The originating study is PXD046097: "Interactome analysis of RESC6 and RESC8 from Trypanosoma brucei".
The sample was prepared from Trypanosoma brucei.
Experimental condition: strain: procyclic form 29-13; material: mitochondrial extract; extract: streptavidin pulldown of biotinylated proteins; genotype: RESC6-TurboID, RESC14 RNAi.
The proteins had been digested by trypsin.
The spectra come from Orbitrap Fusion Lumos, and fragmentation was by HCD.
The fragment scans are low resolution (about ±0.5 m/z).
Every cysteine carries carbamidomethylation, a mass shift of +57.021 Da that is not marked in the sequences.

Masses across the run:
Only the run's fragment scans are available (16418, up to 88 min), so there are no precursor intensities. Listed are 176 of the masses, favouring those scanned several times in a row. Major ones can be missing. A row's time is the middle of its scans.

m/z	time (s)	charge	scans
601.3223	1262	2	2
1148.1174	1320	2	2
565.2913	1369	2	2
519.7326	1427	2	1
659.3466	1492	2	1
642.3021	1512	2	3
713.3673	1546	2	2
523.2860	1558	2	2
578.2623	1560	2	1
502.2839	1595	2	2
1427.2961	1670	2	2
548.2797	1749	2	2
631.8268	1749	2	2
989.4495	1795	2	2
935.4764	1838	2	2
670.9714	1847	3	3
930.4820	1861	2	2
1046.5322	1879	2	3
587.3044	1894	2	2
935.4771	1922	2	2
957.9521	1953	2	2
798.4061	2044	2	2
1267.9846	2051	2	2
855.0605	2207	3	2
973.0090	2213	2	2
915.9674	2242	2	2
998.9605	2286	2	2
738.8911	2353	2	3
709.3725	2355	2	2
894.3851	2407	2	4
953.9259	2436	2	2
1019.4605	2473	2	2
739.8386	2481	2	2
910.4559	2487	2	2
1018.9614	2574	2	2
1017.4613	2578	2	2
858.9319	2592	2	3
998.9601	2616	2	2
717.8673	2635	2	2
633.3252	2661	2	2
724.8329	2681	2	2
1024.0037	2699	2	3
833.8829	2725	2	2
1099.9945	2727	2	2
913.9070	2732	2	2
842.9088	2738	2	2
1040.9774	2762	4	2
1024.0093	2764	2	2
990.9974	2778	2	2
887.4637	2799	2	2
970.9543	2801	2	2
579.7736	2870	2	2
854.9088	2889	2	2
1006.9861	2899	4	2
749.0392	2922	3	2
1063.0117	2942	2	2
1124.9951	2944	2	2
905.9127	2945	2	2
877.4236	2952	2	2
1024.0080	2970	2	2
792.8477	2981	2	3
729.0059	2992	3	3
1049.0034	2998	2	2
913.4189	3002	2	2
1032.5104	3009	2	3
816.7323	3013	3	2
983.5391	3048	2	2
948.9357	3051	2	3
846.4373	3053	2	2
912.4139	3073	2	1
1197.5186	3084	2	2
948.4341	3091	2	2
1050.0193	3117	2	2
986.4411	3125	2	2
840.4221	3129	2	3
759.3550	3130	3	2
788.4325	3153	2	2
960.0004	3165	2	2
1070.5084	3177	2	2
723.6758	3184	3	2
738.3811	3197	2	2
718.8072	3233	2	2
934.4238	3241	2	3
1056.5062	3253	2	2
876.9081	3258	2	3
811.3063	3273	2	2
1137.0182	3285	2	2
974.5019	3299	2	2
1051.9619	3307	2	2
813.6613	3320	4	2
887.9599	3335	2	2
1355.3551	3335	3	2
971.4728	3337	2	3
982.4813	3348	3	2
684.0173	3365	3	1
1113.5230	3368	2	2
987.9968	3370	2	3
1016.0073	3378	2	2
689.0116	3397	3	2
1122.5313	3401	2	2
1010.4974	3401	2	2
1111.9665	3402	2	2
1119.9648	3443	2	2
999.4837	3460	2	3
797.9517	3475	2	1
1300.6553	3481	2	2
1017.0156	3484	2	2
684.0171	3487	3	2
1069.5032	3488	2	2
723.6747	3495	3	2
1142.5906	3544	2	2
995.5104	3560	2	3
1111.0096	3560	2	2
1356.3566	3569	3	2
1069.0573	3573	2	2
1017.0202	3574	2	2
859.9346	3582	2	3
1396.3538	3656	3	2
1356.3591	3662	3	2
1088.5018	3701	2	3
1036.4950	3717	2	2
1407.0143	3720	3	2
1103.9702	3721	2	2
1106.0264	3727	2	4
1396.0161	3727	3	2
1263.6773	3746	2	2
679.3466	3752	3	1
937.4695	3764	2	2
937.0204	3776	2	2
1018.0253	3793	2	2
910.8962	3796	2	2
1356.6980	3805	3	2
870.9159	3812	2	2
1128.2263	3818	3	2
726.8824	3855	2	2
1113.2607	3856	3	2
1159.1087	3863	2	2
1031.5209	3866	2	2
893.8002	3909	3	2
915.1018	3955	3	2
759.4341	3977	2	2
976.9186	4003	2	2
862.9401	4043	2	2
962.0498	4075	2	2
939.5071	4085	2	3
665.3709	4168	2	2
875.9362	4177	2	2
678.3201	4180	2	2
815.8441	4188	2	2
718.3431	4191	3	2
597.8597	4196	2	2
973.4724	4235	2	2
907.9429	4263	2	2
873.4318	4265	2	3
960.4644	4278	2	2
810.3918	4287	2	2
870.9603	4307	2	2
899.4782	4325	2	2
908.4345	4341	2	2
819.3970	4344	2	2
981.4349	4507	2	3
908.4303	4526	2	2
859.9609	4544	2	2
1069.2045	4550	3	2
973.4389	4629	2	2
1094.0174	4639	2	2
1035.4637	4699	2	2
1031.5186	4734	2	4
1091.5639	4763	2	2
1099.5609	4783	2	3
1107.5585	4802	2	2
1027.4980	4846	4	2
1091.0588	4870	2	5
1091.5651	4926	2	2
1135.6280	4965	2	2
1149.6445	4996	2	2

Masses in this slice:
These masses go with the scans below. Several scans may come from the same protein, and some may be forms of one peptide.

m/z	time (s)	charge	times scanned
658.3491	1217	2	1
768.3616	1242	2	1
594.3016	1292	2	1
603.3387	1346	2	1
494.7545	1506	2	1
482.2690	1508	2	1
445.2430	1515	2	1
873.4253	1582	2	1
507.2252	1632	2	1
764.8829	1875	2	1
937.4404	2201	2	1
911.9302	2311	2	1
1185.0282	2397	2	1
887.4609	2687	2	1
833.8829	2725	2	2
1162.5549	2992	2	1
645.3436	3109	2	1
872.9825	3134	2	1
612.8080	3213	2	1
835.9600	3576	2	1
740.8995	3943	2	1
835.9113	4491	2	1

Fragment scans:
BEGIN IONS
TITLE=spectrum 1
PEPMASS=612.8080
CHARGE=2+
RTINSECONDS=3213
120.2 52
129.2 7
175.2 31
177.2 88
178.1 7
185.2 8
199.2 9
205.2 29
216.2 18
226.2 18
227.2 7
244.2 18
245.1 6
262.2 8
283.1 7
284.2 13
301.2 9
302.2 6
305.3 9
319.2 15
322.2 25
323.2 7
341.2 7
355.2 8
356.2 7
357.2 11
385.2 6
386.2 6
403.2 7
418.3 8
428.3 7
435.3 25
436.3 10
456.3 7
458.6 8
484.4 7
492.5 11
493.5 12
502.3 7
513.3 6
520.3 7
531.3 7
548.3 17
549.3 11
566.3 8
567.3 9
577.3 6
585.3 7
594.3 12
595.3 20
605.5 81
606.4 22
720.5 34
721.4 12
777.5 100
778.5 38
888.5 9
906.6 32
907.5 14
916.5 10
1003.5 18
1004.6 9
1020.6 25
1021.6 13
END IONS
Putative peptide: GFNEGN(deam)GLLFR
Match probability: 0.90
Not ruled out: none in contention
Annotation: 120.2 = F immonium | 175.2 = y_1 | 177.2 = a_2 | 205.2 = b_2 | 301.2 = b_3-H2O | 305.3 = y_2-NH3 | 319.2 = b_3 | 322.2 = y_2 | 418.3 = y_3-NH3 | 435.3 = y_3 | 436.3 = y_3 isotope | 531.3 = y_4-NH3 | 548.3 = y_4 | 605.5 = y_5 | 606.4 = y_5 isotope | 720.5 = y_6 | 721.4 = y_6 isotope | 777.5 = y_7 | 778.5 = y_7 isotope | 888.5 = y_8-H2O | 906.6 = y_8 | 907.5 = y_8 isotope | 1003.5 = y_9-NH3 | 1004.6 = y_9-NH3 isotope | 1020.6 = y_9 | 1021.6 = y_9 isotope

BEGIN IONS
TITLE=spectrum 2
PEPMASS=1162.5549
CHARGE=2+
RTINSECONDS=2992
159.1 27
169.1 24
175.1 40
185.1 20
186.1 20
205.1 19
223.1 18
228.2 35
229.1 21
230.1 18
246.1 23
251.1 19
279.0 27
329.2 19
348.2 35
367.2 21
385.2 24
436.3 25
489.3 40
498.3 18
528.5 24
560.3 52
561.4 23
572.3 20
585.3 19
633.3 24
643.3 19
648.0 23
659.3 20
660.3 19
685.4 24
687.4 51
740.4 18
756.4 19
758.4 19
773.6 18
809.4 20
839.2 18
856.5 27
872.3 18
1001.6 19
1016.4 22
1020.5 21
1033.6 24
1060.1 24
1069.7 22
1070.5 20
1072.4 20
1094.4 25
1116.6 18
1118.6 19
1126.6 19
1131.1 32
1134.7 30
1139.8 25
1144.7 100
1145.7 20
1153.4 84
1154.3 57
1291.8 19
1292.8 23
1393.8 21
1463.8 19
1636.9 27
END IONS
Putative peptide: RAACIDSVTESISEAEDATAAR via the M+1 peak
Match probability: 0.90
Not ruled out: none in contention
Annotation: 175.1 = y_1 | 228.2 = b_2 | 246.1 = y_2 | 489.3 = y_5 | 572.3 = b_5 | 687.4 = b_6 | 756.4 = b_7-H2O | 856.5 = b_8-NH3 | 1020.5 = y_10 | 1116.6 = y_11-NH3 | 1153.4 = precursor-H2O++ | 1636.9 = y_16

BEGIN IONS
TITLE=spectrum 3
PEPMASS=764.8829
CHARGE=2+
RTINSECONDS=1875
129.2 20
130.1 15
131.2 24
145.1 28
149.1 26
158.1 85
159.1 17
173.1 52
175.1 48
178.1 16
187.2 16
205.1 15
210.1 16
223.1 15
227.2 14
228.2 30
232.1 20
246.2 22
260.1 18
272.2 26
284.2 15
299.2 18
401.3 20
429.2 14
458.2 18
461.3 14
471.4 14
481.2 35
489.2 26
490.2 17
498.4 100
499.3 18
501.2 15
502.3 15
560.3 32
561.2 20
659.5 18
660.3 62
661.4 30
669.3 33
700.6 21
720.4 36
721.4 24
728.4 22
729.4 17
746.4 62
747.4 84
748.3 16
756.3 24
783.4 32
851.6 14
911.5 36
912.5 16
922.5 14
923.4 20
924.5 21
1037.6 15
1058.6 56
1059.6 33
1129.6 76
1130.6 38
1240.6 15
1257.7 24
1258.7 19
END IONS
Putative peptide: TAVQAFQNGNPPER
Match probability: 0.99
Not ruled out: none in contention
Annotation: 145.1 = a_2 | 173.1 = b_2 | 175.1 = y_1 | 272.2 = b_3 | 401.3 = y_3 | 471.4 = b_5 | 498.4 = y_4 | 499.3 = y_4 isotope | 669.3 = y_6 | 728.4 = b_7-H2O | 746.4 = b_7 | 783.4 = y_7 | 911.5 = y_8 | 912.5 = y_8 isotope | 1058.6 = y_9 | 1059.6 = y_9 isotope | 1129.6 = y_10 | 1130.6 = y_10 isotope | 1240.6 = y_11-NH3 | 1257.7 = y_11 | 1258.7 = y_11 isotope

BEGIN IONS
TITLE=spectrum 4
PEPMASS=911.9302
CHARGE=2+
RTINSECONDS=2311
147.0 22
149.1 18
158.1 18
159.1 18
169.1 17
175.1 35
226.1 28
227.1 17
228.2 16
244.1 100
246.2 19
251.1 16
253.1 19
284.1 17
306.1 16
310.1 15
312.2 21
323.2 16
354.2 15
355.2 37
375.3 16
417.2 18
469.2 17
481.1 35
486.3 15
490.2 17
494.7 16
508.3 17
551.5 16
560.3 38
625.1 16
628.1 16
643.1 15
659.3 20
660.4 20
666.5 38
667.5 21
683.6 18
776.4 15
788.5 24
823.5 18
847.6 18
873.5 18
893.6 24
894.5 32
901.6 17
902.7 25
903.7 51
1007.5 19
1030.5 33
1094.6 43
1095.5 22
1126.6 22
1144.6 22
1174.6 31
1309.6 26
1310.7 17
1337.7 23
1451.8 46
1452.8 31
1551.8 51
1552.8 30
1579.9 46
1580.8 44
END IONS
Putative peptide: REMQGWIESGYNQPK
Match probability: 0.99
Not ruled out: none in contention
Annotation: 159.1 = W immonium | 244.1 = y_2 | 417.2 = b_3 | 486.3 = y_4 | 776.4 = y_7-NH3 | 788.5 = b_6 | 901.6 = b_7 | 1030.5 = b_8 | 1174.6 = b_10 | 1337.7 = b_11 | 1451.8 = b_12 | 1452.8 = b_12 isotope | 1579.9 = b_13 | 1580.8 = b_13 isotope

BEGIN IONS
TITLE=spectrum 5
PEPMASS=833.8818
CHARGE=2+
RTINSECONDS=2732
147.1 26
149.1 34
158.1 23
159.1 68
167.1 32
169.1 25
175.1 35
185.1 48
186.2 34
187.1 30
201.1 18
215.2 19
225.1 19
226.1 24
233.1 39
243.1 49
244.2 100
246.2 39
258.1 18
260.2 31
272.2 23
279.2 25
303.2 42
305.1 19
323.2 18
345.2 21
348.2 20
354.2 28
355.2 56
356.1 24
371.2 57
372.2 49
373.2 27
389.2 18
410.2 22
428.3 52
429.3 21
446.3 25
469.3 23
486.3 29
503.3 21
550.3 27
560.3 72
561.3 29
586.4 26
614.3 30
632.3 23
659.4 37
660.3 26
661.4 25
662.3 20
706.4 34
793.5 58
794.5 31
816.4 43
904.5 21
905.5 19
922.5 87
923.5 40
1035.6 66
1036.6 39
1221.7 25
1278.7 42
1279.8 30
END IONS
Compared with scan 4, this peptide measures about 156.10 Da lighter. The peaks in common include scan 4's y_2 and y_4. Shifted by that mass: that scan's b_6 to 632.3 (b_5 here).
Putative peptide: EMQGWIESGYNQPK
Match probability: 0.99
Not ruled out: none in contention
Annotation: 147.1 = y_1 | 159.1 = W immonium | 226.1 = y_2-H2O | 233.1 = a_2 | 243.1 = b_2-H2O | 244.2 = y_2 | 354.2 = y_3-H2O | 371.2 = b_3-H2O | 389.2 = b_3 | 428.3 = b_4-H2O | 446.3 = b_4 | 469.3 = y_4-NH3 | 486.3 = y_4 | 614.3 = b_5-H2O | 632.3 = b_5 | 706.4 = y_6 | 793.5 = y_7 | 794.5 = y_7 isotope | 904.5 = y_8-H2O | 922.5 = y_8 | 923.5 = y_8 isotope | 1035.6 = y_9 | 1036.6 = y_9 isotope | 1221.7 = y_10 | 1278.7 = y_11 | 1279.8 = y_11 isotope

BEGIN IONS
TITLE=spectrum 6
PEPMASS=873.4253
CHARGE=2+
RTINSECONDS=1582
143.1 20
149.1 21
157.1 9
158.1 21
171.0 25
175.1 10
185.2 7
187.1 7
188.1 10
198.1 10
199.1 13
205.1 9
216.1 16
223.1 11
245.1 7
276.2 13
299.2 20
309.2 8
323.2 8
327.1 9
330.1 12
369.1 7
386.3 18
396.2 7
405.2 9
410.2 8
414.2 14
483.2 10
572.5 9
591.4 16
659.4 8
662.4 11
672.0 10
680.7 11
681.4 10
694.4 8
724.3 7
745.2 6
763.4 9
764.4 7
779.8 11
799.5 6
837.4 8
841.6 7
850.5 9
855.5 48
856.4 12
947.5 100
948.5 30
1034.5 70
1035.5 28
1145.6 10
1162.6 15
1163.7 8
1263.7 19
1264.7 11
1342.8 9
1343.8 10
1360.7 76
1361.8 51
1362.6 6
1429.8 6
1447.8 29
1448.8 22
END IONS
Putative peptide: GLQSPTQSPSTAGEETR
Match probability: 0.99
Not ruled out: none in contention
Annotation: 143.1 = a_2 | 157.1 = y_1-H2O | 158.1 = y_1-NH3 | 171.0 = b_2 | 175.1 = y_1 | 276.2 = y_2 | 299.2 = b_3 | 369.1 = b_4-NH3 | 386.3 = b_4 | 405.2 = y_3 | 483.2 = b_5 | 591.4 = y_5 | 662.4 = y_6 | 672.0 = y_13-H2O++ | 694.4 = b_7-H2O | 724.3 = y_14++ | 763.4 = y_7 | 799.5 = b_8 | 850.5 = y_8 | 947.5 = y_9 | 948.5 = y_9 isotope | 1034.5 = y_10 | 1035.5 = y_10 isotope | 1145.6 = y_11-NH3 | 1162.6 = y_11 | 1163.7 = y_11 isotope | 1263.7 = y_12 | 1264.7 = y_12 isotope | 1343.8 = y_13-NH3 | 1360.7 = y_13 | 1361.8 = y_13 isotope | 1429.8 = y_14-H2O | 1447.8 = y_14 | 1448.8 = y_14 isotope

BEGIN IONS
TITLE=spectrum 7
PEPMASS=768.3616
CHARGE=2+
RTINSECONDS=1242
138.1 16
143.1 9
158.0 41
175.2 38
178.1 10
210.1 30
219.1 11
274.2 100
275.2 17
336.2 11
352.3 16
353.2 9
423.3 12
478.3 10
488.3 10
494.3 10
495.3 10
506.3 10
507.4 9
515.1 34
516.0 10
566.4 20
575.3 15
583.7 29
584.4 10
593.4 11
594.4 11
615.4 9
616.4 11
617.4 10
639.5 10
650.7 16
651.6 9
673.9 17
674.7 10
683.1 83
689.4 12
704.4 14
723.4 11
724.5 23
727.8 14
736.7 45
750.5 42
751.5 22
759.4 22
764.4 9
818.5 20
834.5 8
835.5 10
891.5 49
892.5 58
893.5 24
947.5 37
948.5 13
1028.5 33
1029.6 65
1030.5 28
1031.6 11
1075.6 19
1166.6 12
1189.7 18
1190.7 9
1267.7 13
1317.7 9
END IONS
Putative peptide: AM(ox)QNKEENSVDVR
Match probability: 0.99
Not ruled out: none in contention
Annotation: 175.2 = y_1 | 219.1 = b_2 | 274.2 = y_2 | 488.3 = y_4 | 575.3 = y_5 | 689.4 = y_6 | 759.4 = precursor-H2O++ | 818.5 = y_7 | 947.5 = y_8 | 948.5 = y_8 isotope | 1075.6 = y_9 | 1189.7 = y_10 | 1190.7 = y_10 isotope | 1317.7 = y_11

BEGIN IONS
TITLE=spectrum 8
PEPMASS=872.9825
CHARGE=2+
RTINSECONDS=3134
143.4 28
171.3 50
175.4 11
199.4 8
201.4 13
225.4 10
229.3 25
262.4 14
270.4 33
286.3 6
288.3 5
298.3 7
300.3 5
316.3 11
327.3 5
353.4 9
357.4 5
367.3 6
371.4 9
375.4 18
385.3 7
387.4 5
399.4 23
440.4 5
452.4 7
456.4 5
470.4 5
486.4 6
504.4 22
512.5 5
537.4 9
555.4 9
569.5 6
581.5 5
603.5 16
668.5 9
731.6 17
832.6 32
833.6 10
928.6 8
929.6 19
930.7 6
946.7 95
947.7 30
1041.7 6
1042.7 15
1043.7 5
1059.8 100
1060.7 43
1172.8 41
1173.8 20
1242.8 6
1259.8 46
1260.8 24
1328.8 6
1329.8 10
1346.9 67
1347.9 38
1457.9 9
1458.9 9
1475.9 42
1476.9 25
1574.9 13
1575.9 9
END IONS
Putative peptide: AVVESSLLNTQVELSR
Match probability: 0.99
Not ruled out: none in contention
Annotation: 143.4 = a_2 | 171.3 = b_2 | 175.4 = y_1 | 262.4 = y_2 | 270.4 = b_3 | 357.4 = y_3-H2O | 371.4 = a_4 | 375.4 = y_3 | 399.4 = b_4 | 504.4 = y_4 | 555.4 = b_6-H2O | 603.5 = y_5 | 668.5 = b_7-H2O | 731.6 = y_6 | 832.6 = y_7 | 833.6 = y_7 isotope | 928.6 = y_8-H2O | 929.6 = y_8-NH3 | 930.7 = y_8-NH3 isotope | 946.7 = y_8 | 947.7 = y_8 isotope | 1041.7 = y_9-H2O | 1042.7 = y_9-NH3 | 1043.7 = y_9-NH3 isotope | 1059.8 = y_9 | 1060.7 = y_9 isotope | 1172.8 = y_10 | 1173.8 = y_10 isotope | 1242.8 = y_11-NH3 | 1259.8 = y_11 | 1260.8 = y_11 isotope | 1328.8 = y_12-H2O | 1329.8 = y_12-NH3 | 1346.9 = y_12 | 1347.9 = y_12 isotope | 1457.9 = y_13-H2O | 1458.9 = y_13-NH3 | 1475.9 = y_13 | 1476.9 = y_13 isotope | 1574.9 = y_14 | 1575.9 = y_14 isotope

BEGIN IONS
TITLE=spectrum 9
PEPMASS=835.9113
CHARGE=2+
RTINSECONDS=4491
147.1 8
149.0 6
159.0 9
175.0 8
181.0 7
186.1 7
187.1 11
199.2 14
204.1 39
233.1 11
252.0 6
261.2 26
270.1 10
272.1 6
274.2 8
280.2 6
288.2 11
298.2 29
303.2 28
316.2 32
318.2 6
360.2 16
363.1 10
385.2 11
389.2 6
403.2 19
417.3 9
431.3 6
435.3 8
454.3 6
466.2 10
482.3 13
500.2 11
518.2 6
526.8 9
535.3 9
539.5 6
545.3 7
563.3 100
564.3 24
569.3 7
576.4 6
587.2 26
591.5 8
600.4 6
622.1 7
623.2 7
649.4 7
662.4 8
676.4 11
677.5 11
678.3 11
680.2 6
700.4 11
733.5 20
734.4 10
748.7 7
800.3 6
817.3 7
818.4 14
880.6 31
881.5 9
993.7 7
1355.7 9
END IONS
Putative peptide: (ac)-SSVSDCIFGLPYVGK
Match probability: 0.99
Not ruled out: none in contention
Annotation: 147.1 = y_1 | 186.1 = y_2-H2O | 187.1 = y_2-NH3 | 199.2 = b_2-H2O | 204.1 = y_2 | 288.2 = a_3 | 298.2 = b_3-H2O | 303.2 = y_3 | 316.2 = b_3 | 385.2 = b_4-H2O | 403.2 = b_4 | 466.2 = y_4 | 500.2 = b_5-H2O | 518.2 = b_5 | 545.3 = y_5-H2O | 563.3 = y_5 | 564.3 = y_5 isotope | 676.4 = y_6 | 678.3 = b_6 | 733.5 = y_7 | 734.4 = y_7 isotope | 880.6 = y_8 | 881.5 = y_8 isotope | 993.7 = y_9 | 1355.7 = y_12

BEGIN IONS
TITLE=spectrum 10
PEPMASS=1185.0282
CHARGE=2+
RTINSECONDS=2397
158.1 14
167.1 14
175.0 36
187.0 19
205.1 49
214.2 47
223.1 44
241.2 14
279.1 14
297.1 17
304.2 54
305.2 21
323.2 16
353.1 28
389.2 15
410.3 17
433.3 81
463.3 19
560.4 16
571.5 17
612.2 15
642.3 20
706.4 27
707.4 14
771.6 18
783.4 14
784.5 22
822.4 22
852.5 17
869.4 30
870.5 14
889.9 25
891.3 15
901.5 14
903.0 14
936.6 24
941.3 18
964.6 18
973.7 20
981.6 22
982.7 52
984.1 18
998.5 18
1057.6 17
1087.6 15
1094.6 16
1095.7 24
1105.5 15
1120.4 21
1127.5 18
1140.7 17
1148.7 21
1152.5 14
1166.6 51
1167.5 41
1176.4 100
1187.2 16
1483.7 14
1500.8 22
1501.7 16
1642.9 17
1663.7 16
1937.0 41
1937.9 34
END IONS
Putative peptide: VNVGELSEEEREEYASDEER
Match probability: 0.99
Not ruled out: none in contention
Annotation: 158.1 = y_1-NH3 | 175.0 = y_1 | 214.2 = b_2 | 304.2 = y_2 | 433.3 = y_3 | 642.3 = y_10++ | 706.4 = y_6 | 707.4 = y_6 isotope | 771.6 = y_12++ | 852.5 = y_7-NH3 | 869.4 = y_7 | 870.5 = y_7 isotope | 998.5 = y_8 | 1127.5 = y_9 | 1176.4 = precursor-H2O++ | 1483.7 = b_13-NH3 | 1500.8 = b_13 | 1501.7 = b_13 isotope | 1663.7 = b_14 | 1937.0 = b_17 | 1937.9 = b_17 isotope

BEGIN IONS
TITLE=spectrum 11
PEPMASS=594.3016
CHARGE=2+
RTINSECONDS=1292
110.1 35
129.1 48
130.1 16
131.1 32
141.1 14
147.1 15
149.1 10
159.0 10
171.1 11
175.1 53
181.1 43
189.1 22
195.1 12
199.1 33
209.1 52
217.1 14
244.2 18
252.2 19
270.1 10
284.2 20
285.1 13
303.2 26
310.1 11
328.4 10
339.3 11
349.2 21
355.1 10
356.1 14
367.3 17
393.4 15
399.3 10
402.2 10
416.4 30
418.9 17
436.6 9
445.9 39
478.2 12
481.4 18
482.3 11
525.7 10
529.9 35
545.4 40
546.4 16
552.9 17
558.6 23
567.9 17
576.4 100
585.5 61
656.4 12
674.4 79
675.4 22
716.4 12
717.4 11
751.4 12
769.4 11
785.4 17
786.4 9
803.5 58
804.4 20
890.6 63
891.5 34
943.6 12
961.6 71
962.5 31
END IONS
Putative peptide: EPASEEELKR
Match probability: 0.99
Not ruled out: none in contention
Annotation: 175.1 = y_1 | 199.1 = a_2 | 209.1 = b_2-H2O | 270.1 = a_3 | 303.2 = y_2 | 367.3 = b_4-H2O | 416.4 = y_3 | 445.9 = y_7++ | 481.4 = y_8++ | 529.9 = y_9++ | 545.4 = y_4 | 546.4 = y_4 isotope | 585.5 = precursor-H2O++ | 656.4 = y_5-H2O | 674.4 = y_5 | 675.4 = y_5 isotope | 803.5 = y_6 | 804.4 = y_6 isotope | 890.6 = y_7 | 891.5 = y_7 isotope | 961.6 = y_8 | 962.5 = y_8 isotope

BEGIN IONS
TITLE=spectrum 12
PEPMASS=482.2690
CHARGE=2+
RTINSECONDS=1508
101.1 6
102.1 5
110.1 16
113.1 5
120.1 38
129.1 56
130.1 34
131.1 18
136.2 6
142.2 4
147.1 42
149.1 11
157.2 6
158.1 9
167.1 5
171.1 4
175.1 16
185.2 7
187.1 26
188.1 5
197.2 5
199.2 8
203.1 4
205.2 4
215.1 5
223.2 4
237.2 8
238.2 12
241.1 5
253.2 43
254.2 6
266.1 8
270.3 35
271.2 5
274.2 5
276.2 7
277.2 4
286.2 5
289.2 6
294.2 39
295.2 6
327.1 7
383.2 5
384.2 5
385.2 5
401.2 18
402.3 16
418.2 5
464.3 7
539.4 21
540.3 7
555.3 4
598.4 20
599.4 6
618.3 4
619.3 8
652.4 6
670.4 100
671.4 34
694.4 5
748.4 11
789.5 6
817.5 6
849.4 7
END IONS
Putative peptide: LRPTSDFK
Match probability: 0.99
Not ruled out: none in contention
Annotation: 120.1 = F immonium | 129.1 = y_1-H2O | 147.1 = y_1 | 253.2 = b_2-NH3 | 270.3 = b_2 | 276.2 = y_2-H2O | 294.2 = y_2 | 555.3 = b_5 | 652.4 = b_6-H2O | 670.4 = b_6 | 671.4 = b_6 isotope | 694.4 = y_6 | 817.5 = b_7

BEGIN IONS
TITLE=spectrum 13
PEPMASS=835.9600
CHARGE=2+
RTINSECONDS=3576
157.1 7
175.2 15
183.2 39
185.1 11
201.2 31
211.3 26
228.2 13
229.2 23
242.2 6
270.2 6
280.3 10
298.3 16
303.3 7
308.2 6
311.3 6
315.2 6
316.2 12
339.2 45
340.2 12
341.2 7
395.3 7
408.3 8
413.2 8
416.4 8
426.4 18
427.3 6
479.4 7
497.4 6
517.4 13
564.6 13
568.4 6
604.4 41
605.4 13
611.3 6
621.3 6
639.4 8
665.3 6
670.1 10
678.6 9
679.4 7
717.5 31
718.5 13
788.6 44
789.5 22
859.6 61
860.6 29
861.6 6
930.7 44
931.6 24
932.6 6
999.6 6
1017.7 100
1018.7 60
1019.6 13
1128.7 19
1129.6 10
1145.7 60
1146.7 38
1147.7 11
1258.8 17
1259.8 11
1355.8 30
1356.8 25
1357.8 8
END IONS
Putative peptide: DLSPLQSAAALSTLQR
Match probability: 0.99
Not ruled out: none in contention
Annotation: 157.1 = y_1-H2O | 175.2 = y_1 | 201.2 = a_2 | 211.3 = b_2-H2O | 229.2 = b_2 | 298.3 = b_3-H2O | 303.3 = y_2 | 316.2 = b_3 | 395.3 = b_4-H2O | 413.2 = b_4 | 416.4 = y_3 | 517.4 = y_4 | 564.6 = y_11-H2O++ | 604.4 = y_5 | 605.4 = y_5 isotope | 678.6 = y_13++ | 717.5 = y_6 | 718.5 = y_6 isotope | 788.6 = y_7 | 789.5 = y_7 isotope | 859.6 = y_8 | 860.6 = y_8 isotope | 930.7 = y_9 | 931.6 = y_9 isotope | 999.6 = y_10-H2O | 1017.7 = y_10 | 1018.7 = y_10 isotope | 1128.7 = y_11-NH3 | 1129.6 = y_11-NH3 isotope | 1145.7 = y_11 | 1146.7 = y_11 isotope | 1258.8 = y_12 | 1259.8 = y_12 isotope | 1355.8 = y_13 | 1356.8 = y_13 isotope

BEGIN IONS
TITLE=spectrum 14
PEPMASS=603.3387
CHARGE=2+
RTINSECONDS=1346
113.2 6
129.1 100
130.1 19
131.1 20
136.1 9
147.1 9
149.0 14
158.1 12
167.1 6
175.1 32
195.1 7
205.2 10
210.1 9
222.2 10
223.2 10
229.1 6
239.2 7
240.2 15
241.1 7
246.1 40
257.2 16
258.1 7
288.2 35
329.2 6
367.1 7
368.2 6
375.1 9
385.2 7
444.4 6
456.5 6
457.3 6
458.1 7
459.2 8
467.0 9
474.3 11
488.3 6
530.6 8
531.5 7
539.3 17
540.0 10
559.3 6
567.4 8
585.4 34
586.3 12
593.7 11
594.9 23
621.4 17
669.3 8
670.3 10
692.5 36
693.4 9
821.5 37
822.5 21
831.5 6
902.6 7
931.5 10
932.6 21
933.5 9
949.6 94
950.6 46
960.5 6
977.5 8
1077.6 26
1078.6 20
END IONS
Putative peptide: KKQEAFVEAR
Match probability: 0.99
Not ruled out: none in contention
Annotation: 158.1 = y_1-NH3 | 175.1 = y_1 | 239.2 = b_2-H2O | 240.2 = b_2-NH3 | 246.1 = y_2 | 257.2 = b_2 | 375.1 = y_3 | 385.2 = b_3 | 456.5 = y_4-H2O | 474.3 = y_4 | 539.3 = y_9++ | 567.4 = b_5-H2O | 585.4 = b_5 | 586.3 = b_5 isotope | 621.4 = y_5 | 692.5 = y_6 | 693.4 = y_6 isotope | 821.5 = y_7 | 822.5 = y_7 isotope | 831.5 = b_7 | 931.5 = y_8-H2O | 932.6 = a_8 or y_8-NH3 | 949.6 = y_8 | 950.6 = y_8 isotope | 960.5 = b_8 | 1077.6 = y_9 | 1078.6 = y_9 isotope

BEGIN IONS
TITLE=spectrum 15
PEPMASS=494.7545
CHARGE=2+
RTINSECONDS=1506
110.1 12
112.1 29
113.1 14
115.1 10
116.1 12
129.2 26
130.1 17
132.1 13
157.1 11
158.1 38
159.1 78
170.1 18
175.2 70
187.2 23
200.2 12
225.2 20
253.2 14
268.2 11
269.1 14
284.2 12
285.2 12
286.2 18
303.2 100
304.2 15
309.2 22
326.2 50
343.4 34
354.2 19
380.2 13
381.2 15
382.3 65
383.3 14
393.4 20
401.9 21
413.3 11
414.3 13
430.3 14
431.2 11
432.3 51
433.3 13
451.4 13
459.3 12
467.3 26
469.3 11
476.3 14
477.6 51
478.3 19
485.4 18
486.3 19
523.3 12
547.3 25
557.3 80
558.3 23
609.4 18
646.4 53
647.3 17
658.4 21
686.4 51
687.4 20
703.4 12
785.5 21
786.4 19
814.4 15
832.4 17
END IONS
Putative peptide: WRVDEQR
Match probability: 0.99
Not ruled out: none in contention
Annotation: 175.2 = y_1 | 286.2 = y_2-NH3 | 303.2 = y_2 | 326.2 = b_2-NH3 | 343.4 = b_2 | 401.9 = y_6++ | 414.3 = a_3 or y_3-H2O | 432.3 = y_3 | 433.3 = y_3 isotope | 547.3 = y_4 | 557.3 = b_4 | 558.3 = b_4 isotope | 646.4 = y_5 | 647.3 = y_5 isotope | 686.4 = b_5 | 687.4 = b_5 isotope | 785.5 = y_6-NH3 | 814.4 = b_6

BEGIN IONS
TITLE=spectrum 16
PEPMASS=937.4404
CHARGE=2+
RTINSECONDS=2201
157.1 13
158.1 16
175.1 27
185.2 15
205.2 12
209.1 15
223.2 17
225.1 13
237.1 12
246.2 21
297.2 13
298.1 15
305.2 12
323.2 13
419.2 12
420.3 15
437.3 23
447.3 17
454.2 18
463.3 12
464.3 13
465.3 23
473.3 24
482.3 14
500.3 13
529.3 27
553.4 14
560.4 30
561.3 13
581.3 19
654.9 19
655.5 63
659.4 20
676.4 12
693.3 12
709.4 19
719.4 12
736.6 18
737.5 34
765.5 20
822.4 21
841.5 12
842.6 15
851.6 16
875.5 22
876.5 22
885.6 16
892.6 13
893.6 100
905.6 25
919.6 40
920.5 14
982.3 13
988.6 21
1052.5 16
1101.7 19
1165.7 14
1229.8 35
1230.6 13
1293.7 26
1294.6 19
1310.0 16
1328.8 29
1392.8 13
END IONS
Putative peptide: SPCHVQLFM(ox)TQPQER
Match probability: 0.99
Not ruled out: none in contention
Annotation: 157.1 = a_2 or y_1-H2O | 175.1 = y_1 | 185.2 = b_2 | 454.2 = a_4 | 464.3 = b_4-H2O | 482.3 = b_4 | 529.3 = y_4 | 553.4 = a_5 | 581.3 = b_5 | 709.4 = b_6 | 765.5 = y_12++ | 822.4 = b_7 | 1052.5 = y_8 | 1165.7 = y_9 | 1293.7 = y_10 | 1294.6 = y_10 isotope | 1392.8 = y_11

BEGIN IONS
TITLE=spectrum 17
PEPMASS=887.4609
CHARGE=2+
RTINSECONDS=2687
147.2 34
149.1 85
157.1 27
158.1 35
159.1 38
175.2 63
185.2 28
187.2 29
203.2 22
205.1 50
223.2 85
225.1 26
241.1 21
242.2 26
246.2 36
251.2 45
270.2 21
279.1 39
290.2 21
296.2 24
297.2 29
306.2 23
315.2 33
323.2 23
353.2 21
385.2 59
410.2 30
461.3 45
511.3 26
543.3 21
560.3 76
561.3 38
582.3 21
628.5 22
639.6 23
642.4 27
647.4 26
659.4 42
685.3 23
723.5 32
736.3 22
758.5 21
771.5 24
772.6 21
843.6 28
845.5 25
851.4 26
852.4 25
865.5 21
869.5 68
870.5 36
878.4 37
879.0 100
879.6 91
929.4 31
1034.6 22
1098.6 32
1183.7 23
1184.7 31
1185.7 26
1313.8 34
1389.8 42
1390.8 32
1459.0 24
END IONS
Putative peptide: RLDSNTLEGVVEAQSR
Match probability: 0.90
Not ruled out: none in contention
Annotation: 157.1 = y_1-H2O | 175.2 = y_1 | 242.2 = a_2 | 270.2 = b_2 | 385.2 = b_3 | 461.3 = y_4 | 543.3 = b_10++ | 659.4 = a_6 | 771.5 = y_7-NH3 | 845.5 = y_8 | 878.4 = precursor-H2O++ | 929.4 = b_8 | 1184.7 = b_11 | 1185.7 = b_11 isotope | 1313.8 = b_12 | 1389.8 = y_13 | 1390.8 = y_13 isotope

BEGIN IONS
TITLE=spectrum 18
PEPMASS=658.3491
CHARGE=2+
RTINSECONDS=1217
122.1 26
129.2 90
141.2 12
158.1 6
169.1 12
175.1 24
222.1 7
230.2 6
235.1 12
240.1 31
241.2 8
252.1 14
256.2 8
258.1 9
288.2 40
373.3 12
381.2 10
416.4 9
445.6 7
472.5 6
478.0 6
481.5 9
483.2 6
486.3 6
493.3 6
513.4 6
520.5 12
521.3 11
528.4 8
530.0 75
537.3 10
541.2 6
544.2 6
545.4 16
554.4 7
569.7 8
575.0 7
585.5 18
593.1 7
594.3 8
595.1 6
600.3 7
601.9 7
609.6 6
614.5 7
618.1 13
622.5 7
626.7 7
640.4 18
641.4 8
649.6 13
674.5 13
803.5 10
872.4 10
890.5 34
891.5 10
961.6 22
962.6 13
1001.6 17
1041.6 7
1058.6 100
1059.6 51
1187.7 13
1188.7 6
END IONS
Relative to scan 11, the neutral mass is about 128.10 Da heavier. Shared peaks include that scan's y_3, y_4, y_5, y_6, y_7, y_8, y_8++ and y_9++.
Putative peptide: KEPASEEELKR
Match probability: 0.99
Not ruled out: none in contention
Annotation: 158.1 = y_1-NH3 | 175.1 = y_1 | 230.2 = a_2 | 240.1 = b_2-H2O | 258.1 = b_2 | 416.4 = y_3 | 481.5 = y_8++ | 513.4 = b_5 | 528.4 = y_4-NH3 | 530.0 = y_9++ | 545.4 = y_4 | 585.5 = y_10-H2O++ | 594.3 = y_10++ | 614.5 = a_6 | 649.6 = precursor-H2O++ | 674.5 = y_5 | 803.5 = y_6 | 872.4 = a_8 or y_7-H2O | 890.5 = y_7 | 891.5 = y_7 isotope | 961.6 = y_8 | 962.6 = y_8 isotope | 1041.6 = y_9-NH3 | 1058.6 = y_9 | 1059.6 = y_9 isotope | 1187.7 = y_10 | 1188.7 = y_10 isotope

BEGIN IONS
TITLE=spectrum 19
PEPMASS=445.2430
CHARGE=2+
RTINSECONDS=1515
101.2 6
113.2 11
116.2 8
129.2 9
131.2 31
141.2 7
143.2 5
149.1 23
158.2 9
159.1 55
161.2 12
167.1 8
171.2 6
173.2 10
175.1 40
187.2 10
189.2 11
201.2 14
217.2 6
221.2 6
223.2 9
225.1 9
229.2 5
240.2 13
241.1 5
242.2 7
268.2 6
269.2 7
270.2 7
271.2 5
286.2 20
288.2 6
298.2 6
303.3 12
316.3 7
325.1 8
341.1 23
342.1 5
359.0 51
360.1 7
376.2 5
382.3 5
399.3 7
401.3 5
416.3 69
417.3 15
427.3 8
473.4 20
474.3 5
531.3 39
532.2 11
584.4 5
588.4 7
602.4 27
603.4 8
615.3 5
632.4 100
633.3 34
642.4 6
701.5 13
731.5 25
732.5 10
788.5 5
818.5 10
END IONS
Putative peptide: ASVTDIQR
Match probability: 0.99
Not ruled out: none in contention
Annotation: 131.2 = a_2 | 141.2 = b_2-H2O | 158.2 = y_1-NH3 | 159.1 = b_2 | 175.1 = y_1 | 240.2 = b_3-H2O | 286.2 = y_2-NH3 | 303.3 = y_2 | 399.3 = y_3-NH3 | 416.3 = y_3 | 417.3 = y_3 isotope | 474.3 = b_5 | 531.3 = y_4 | 532.2 = y_4 isotope | 615.3 = y_5-NH3 | 632.4 = y_5 | 633.3 = y_5 isotope | 731.5 = y_6 | 732.5 = y_6 isotope | 818.5 = y_7

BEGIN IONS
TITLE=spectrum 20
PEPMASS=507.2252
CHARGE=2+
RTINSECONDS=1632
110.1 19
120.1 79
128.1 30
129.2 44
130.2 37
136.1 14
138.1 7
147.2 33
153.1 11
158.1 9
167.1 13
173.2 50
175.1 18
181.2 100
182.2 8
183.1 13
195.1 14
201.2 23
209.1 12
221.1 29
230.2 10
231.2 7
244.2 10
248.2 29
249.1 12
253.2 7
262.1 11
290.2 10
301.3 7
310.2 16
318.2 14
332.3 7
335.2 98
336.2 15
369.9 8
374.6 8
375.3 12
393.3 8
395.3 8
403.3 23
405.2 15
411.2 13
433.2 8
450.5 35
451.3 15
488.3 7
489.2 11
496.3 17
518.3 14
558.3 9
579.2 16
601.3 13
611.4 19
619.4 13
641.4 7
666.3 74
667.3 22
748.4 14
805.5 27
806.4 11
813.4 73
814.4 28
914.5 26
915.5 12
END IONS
Putative peptide: VTFSEDCR
Match probability: 0.99
Not ruled out: none in contention
Annotation: 120.1 = F immonium | 158.1 = y_1-NH3 | 173.2 = a_2 | 175.1 = y_1 | 183.1 = b_2-H2O | 201.2 = b_2 | 290.2 = y_4++ | 318.2 = y_2-NH3 | 335.2 = y_2 | 433.2 = y_3-NH3 | 579.2 = y_4 | 666.3 = y_5 | 667.3 = y_5 isotope | 813.4 = y_6 | 814.4 = y_6 isotope | 914.5 = y_7 | 915.5 = y_7 isotope

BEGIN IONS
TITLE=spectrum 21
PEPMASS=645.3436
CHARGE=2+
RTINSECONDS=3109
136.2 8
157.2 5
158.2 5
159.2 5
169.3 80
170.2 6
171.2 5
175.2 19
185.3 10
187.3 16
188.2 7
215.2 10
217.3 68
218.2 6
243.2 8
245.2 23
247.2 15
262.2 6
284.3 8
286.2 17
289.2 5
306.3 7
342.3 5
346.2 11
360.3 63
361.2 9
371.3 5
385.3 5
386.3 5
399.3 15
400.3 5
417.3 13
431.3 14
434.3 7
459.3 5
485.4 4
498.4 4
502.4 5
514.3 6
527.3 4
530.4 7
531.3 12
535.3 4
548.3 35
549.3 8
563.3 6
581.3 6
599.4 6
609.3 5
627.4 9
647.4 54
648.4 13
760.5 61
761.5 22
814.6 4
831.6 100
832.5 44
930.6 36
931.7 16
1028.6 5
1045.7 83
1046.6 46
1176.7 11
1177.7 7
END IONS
Putative peptide: LMDVALVNQMR
Match probability: 0.99
Not ruled out: none in contention
Annotation: 157.2 = y_1-H2O | 175.2 = y_1 | 217.3 = a_2 | 245.2 = b_2 | 289.2 = y_2-NH3 | 306.3 = y_2 | 342.3 = b_3-H2O | 360.3 = b_3 | 361.2 = b_3 isotope | 417.3 = y_3-NH3 | 431.3 = a_4 | 434.3 = y_3 | 459.3 = b_4 | 502.4 = a_5 | 531.3 = y_4-NH3 | 548.3 = y_4 | 549.3 = y_4 isotope | 647.4 = y_5 | 648.4 = y_5 isotope | 760.5 = y_6 | 761.5 = y_6 isotope | 814.6 = y_7-NH3 | 831.6 = y_7 | 832.5 = y_7 isotope | 930.6 = y_8 | 931.7 = y_8 isotope | 1028.6 = y_9-NH3 | 1045.7 = y_9 | 1046.6 = y_9 isotope | 1176.7 = y_10 | 1177.7 = y_10 isotope

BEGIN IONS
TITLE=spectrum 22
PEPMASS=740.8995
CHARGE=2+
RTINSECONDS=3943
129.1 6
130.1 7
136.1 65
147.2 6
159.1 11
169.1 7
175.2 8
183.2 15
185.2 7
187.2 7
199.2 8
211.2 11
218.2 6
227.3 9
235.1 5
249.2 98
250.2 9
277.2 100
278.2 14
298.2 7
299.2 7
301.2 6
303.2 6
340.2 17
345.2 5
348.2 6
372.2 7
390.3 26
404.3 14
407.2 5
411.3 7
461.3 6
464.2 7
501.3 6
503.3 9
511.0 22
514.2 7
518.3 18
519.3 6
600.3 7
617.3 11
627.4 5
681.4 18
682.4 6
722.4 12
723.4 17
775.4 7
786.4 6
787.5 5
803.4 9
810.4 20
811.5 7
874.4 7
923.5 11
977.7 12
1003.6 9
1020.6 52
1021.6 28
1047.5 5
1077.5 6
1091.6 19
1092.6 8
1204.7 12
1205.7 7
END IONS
Putative peptide: YLLAPLEYNWAK
Match probability: 0.99
Not ruled out: none in contention
Annotation: 129.1 = y_1-H2O | 130.1 = y_1-NH3 | 147.2 = y_1 | 159.1 = W immonium | 218.2 = y_2 | 249.2 = a_2 | 277.2 = b_2 | 372.2 = b_3-H2O | 390.3 = b_3 | 404.3 = y_3 | 461.3 = b_4 | 501.3 = y_4-NH3 | 511.0 = y_8++ | 518.3 = y_4 | 519.3 = y_4 isotope | 681.4 = y_5 | 682.4 = y_5 isotope | 810.4 = y_6 | 811.5 = y_6 isotope | 923.5 = y_7 | 1003.6 = y_8-NH3 | 1020.6 = y_8 | 1021.6 = y_8 isotope | 1077.5 = b_9 | 1091.6 = y_9 | 1092.6 = y_9 isotope | 1204.7 = y_10 | 1205.7 = y_10 isotope

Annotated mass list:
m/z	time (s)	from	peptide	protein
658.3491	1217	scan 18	KEPASEEELKR	PROP1-like PPR domain-containing protein (Q4GYS4)
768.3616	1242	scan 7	AM(ox)QNKEENSVDVR	PROP1-like PPR domain-containing protein (Q4GYS4)
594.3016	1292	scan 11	EPASEEELKR	PROP1-like PPR domain-containing protein (Q4GYS4)
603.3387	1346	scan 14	KKQEAFVEAR	Tb08.5H5.450
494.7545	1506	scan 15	WRVDEQR	PROP1-like PPR domain-containing protein (Q4GYS4)
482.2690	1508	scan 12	LRPTSDFK	Small ribosomal subunit protein mS41 (Q389L3)
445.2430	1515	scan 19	ASVTDIQR	Complex 1 LYR protein domain-containing protein (Q388C0)
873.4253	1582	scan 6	GLQSPTQSPSTAGEETR	Tb08.5H5.450
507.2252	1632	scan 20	VTFSEDCR	a variant or close relative of Calpain-like protein, putative (Q4GYZ5)
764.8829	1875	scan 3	TAVQAFQNGNPPER	Small ribosomal subunit protein mS41 (Q389L3)
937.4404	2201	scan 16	SPCHVQLFM(ox)TQPQER	60S ribosomal protein L17, putative (Q385T6)
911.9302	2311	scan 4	REMQGWIESGYNQPK	Complex 1 LYR protein domain-containing protein (Q388C0)
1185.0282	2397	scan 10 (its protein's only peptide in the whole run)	VNVGELSEEEREEYASDEER	CS domain-containing protein (Q383D2) (rests on one peptide)
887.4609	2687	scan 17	RLDSNTLEGVVEAQSR	Tb08.28L1.320
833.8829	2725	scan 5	EMQGWIESGYNQPK	Complex 1 LYR protein domain-containing protein (Q388C0)
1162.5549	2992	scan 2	RAACIDSVTESISEAEDATAAR via the M+1 peak	DUF4460 domain-containing protein (Q38FQ8)
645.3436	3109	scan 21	LMDVALVNQMR	Complex 1 LYR protein domain-containing protein (Q388C0)
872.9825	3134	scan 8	AVVESSLLNTQVELSR	Complex 1 LYR protein domain-containing protein (Q388C0)
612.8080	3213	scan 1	GFNEGN(deam)GLLFR	Calpain-like protein, putative (Q4GYZ5)
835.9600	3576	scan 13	DLSPLQSAAALSTLQR	DUF4460 domain-containing protein (Q38FQ8)
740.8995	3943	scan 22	YLLAPLEYNWAK	Complex 1 LYR protein domain-containing protein (Q388C0)
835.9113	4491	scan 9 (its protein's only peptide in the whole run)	(ac)-SSVSDCIFGLPYVGK	Tb08.12O16.380 (rests on one peptide)

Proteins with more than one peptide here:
- Scans 1 and 20: 2 peptides of Calpain-like protein, putative (TB927.1.2260, Q4GYZ5) or of its close relatives.
- Scans 2 and 13: 2 peptides of DUF4460 domain-containing protein (Tb09.160.1280, Q38FQ8). These scans cover residues 136-157 and 216-231 of its 676 residues.
- Scans 3 and 12: 2 peptides of Small ribosomal subunit protein mS41 (Tb10.26.0750, Q389L3). These scans cover residues 68-75 and 107-120 of its 187 residues.
- Scans 4, 5, 8, 19, 21 and 22: 6 peptides of Complex 1 LYR protein domain-containing protein (Tb10.61.1790, Q388C0). These scans cover residues 373-387, 487-498 and 640-674 of its 713 residues.
- Scans 6 and 14: 2 peptides of REH2 DRSM domain-containing protein (Tb08.5H5.450, Q57UJ4). These scans cover residues 662-671 and 959-975 of its 1048 residues.
- Scans 7, 11, 15 and 18: 4 peptides of PROP1-like PPR domain-containing protein (TB927.1.2990, Q4GYS4). These scans cover residues 912-924 and 983-1000 of its 1024 residues.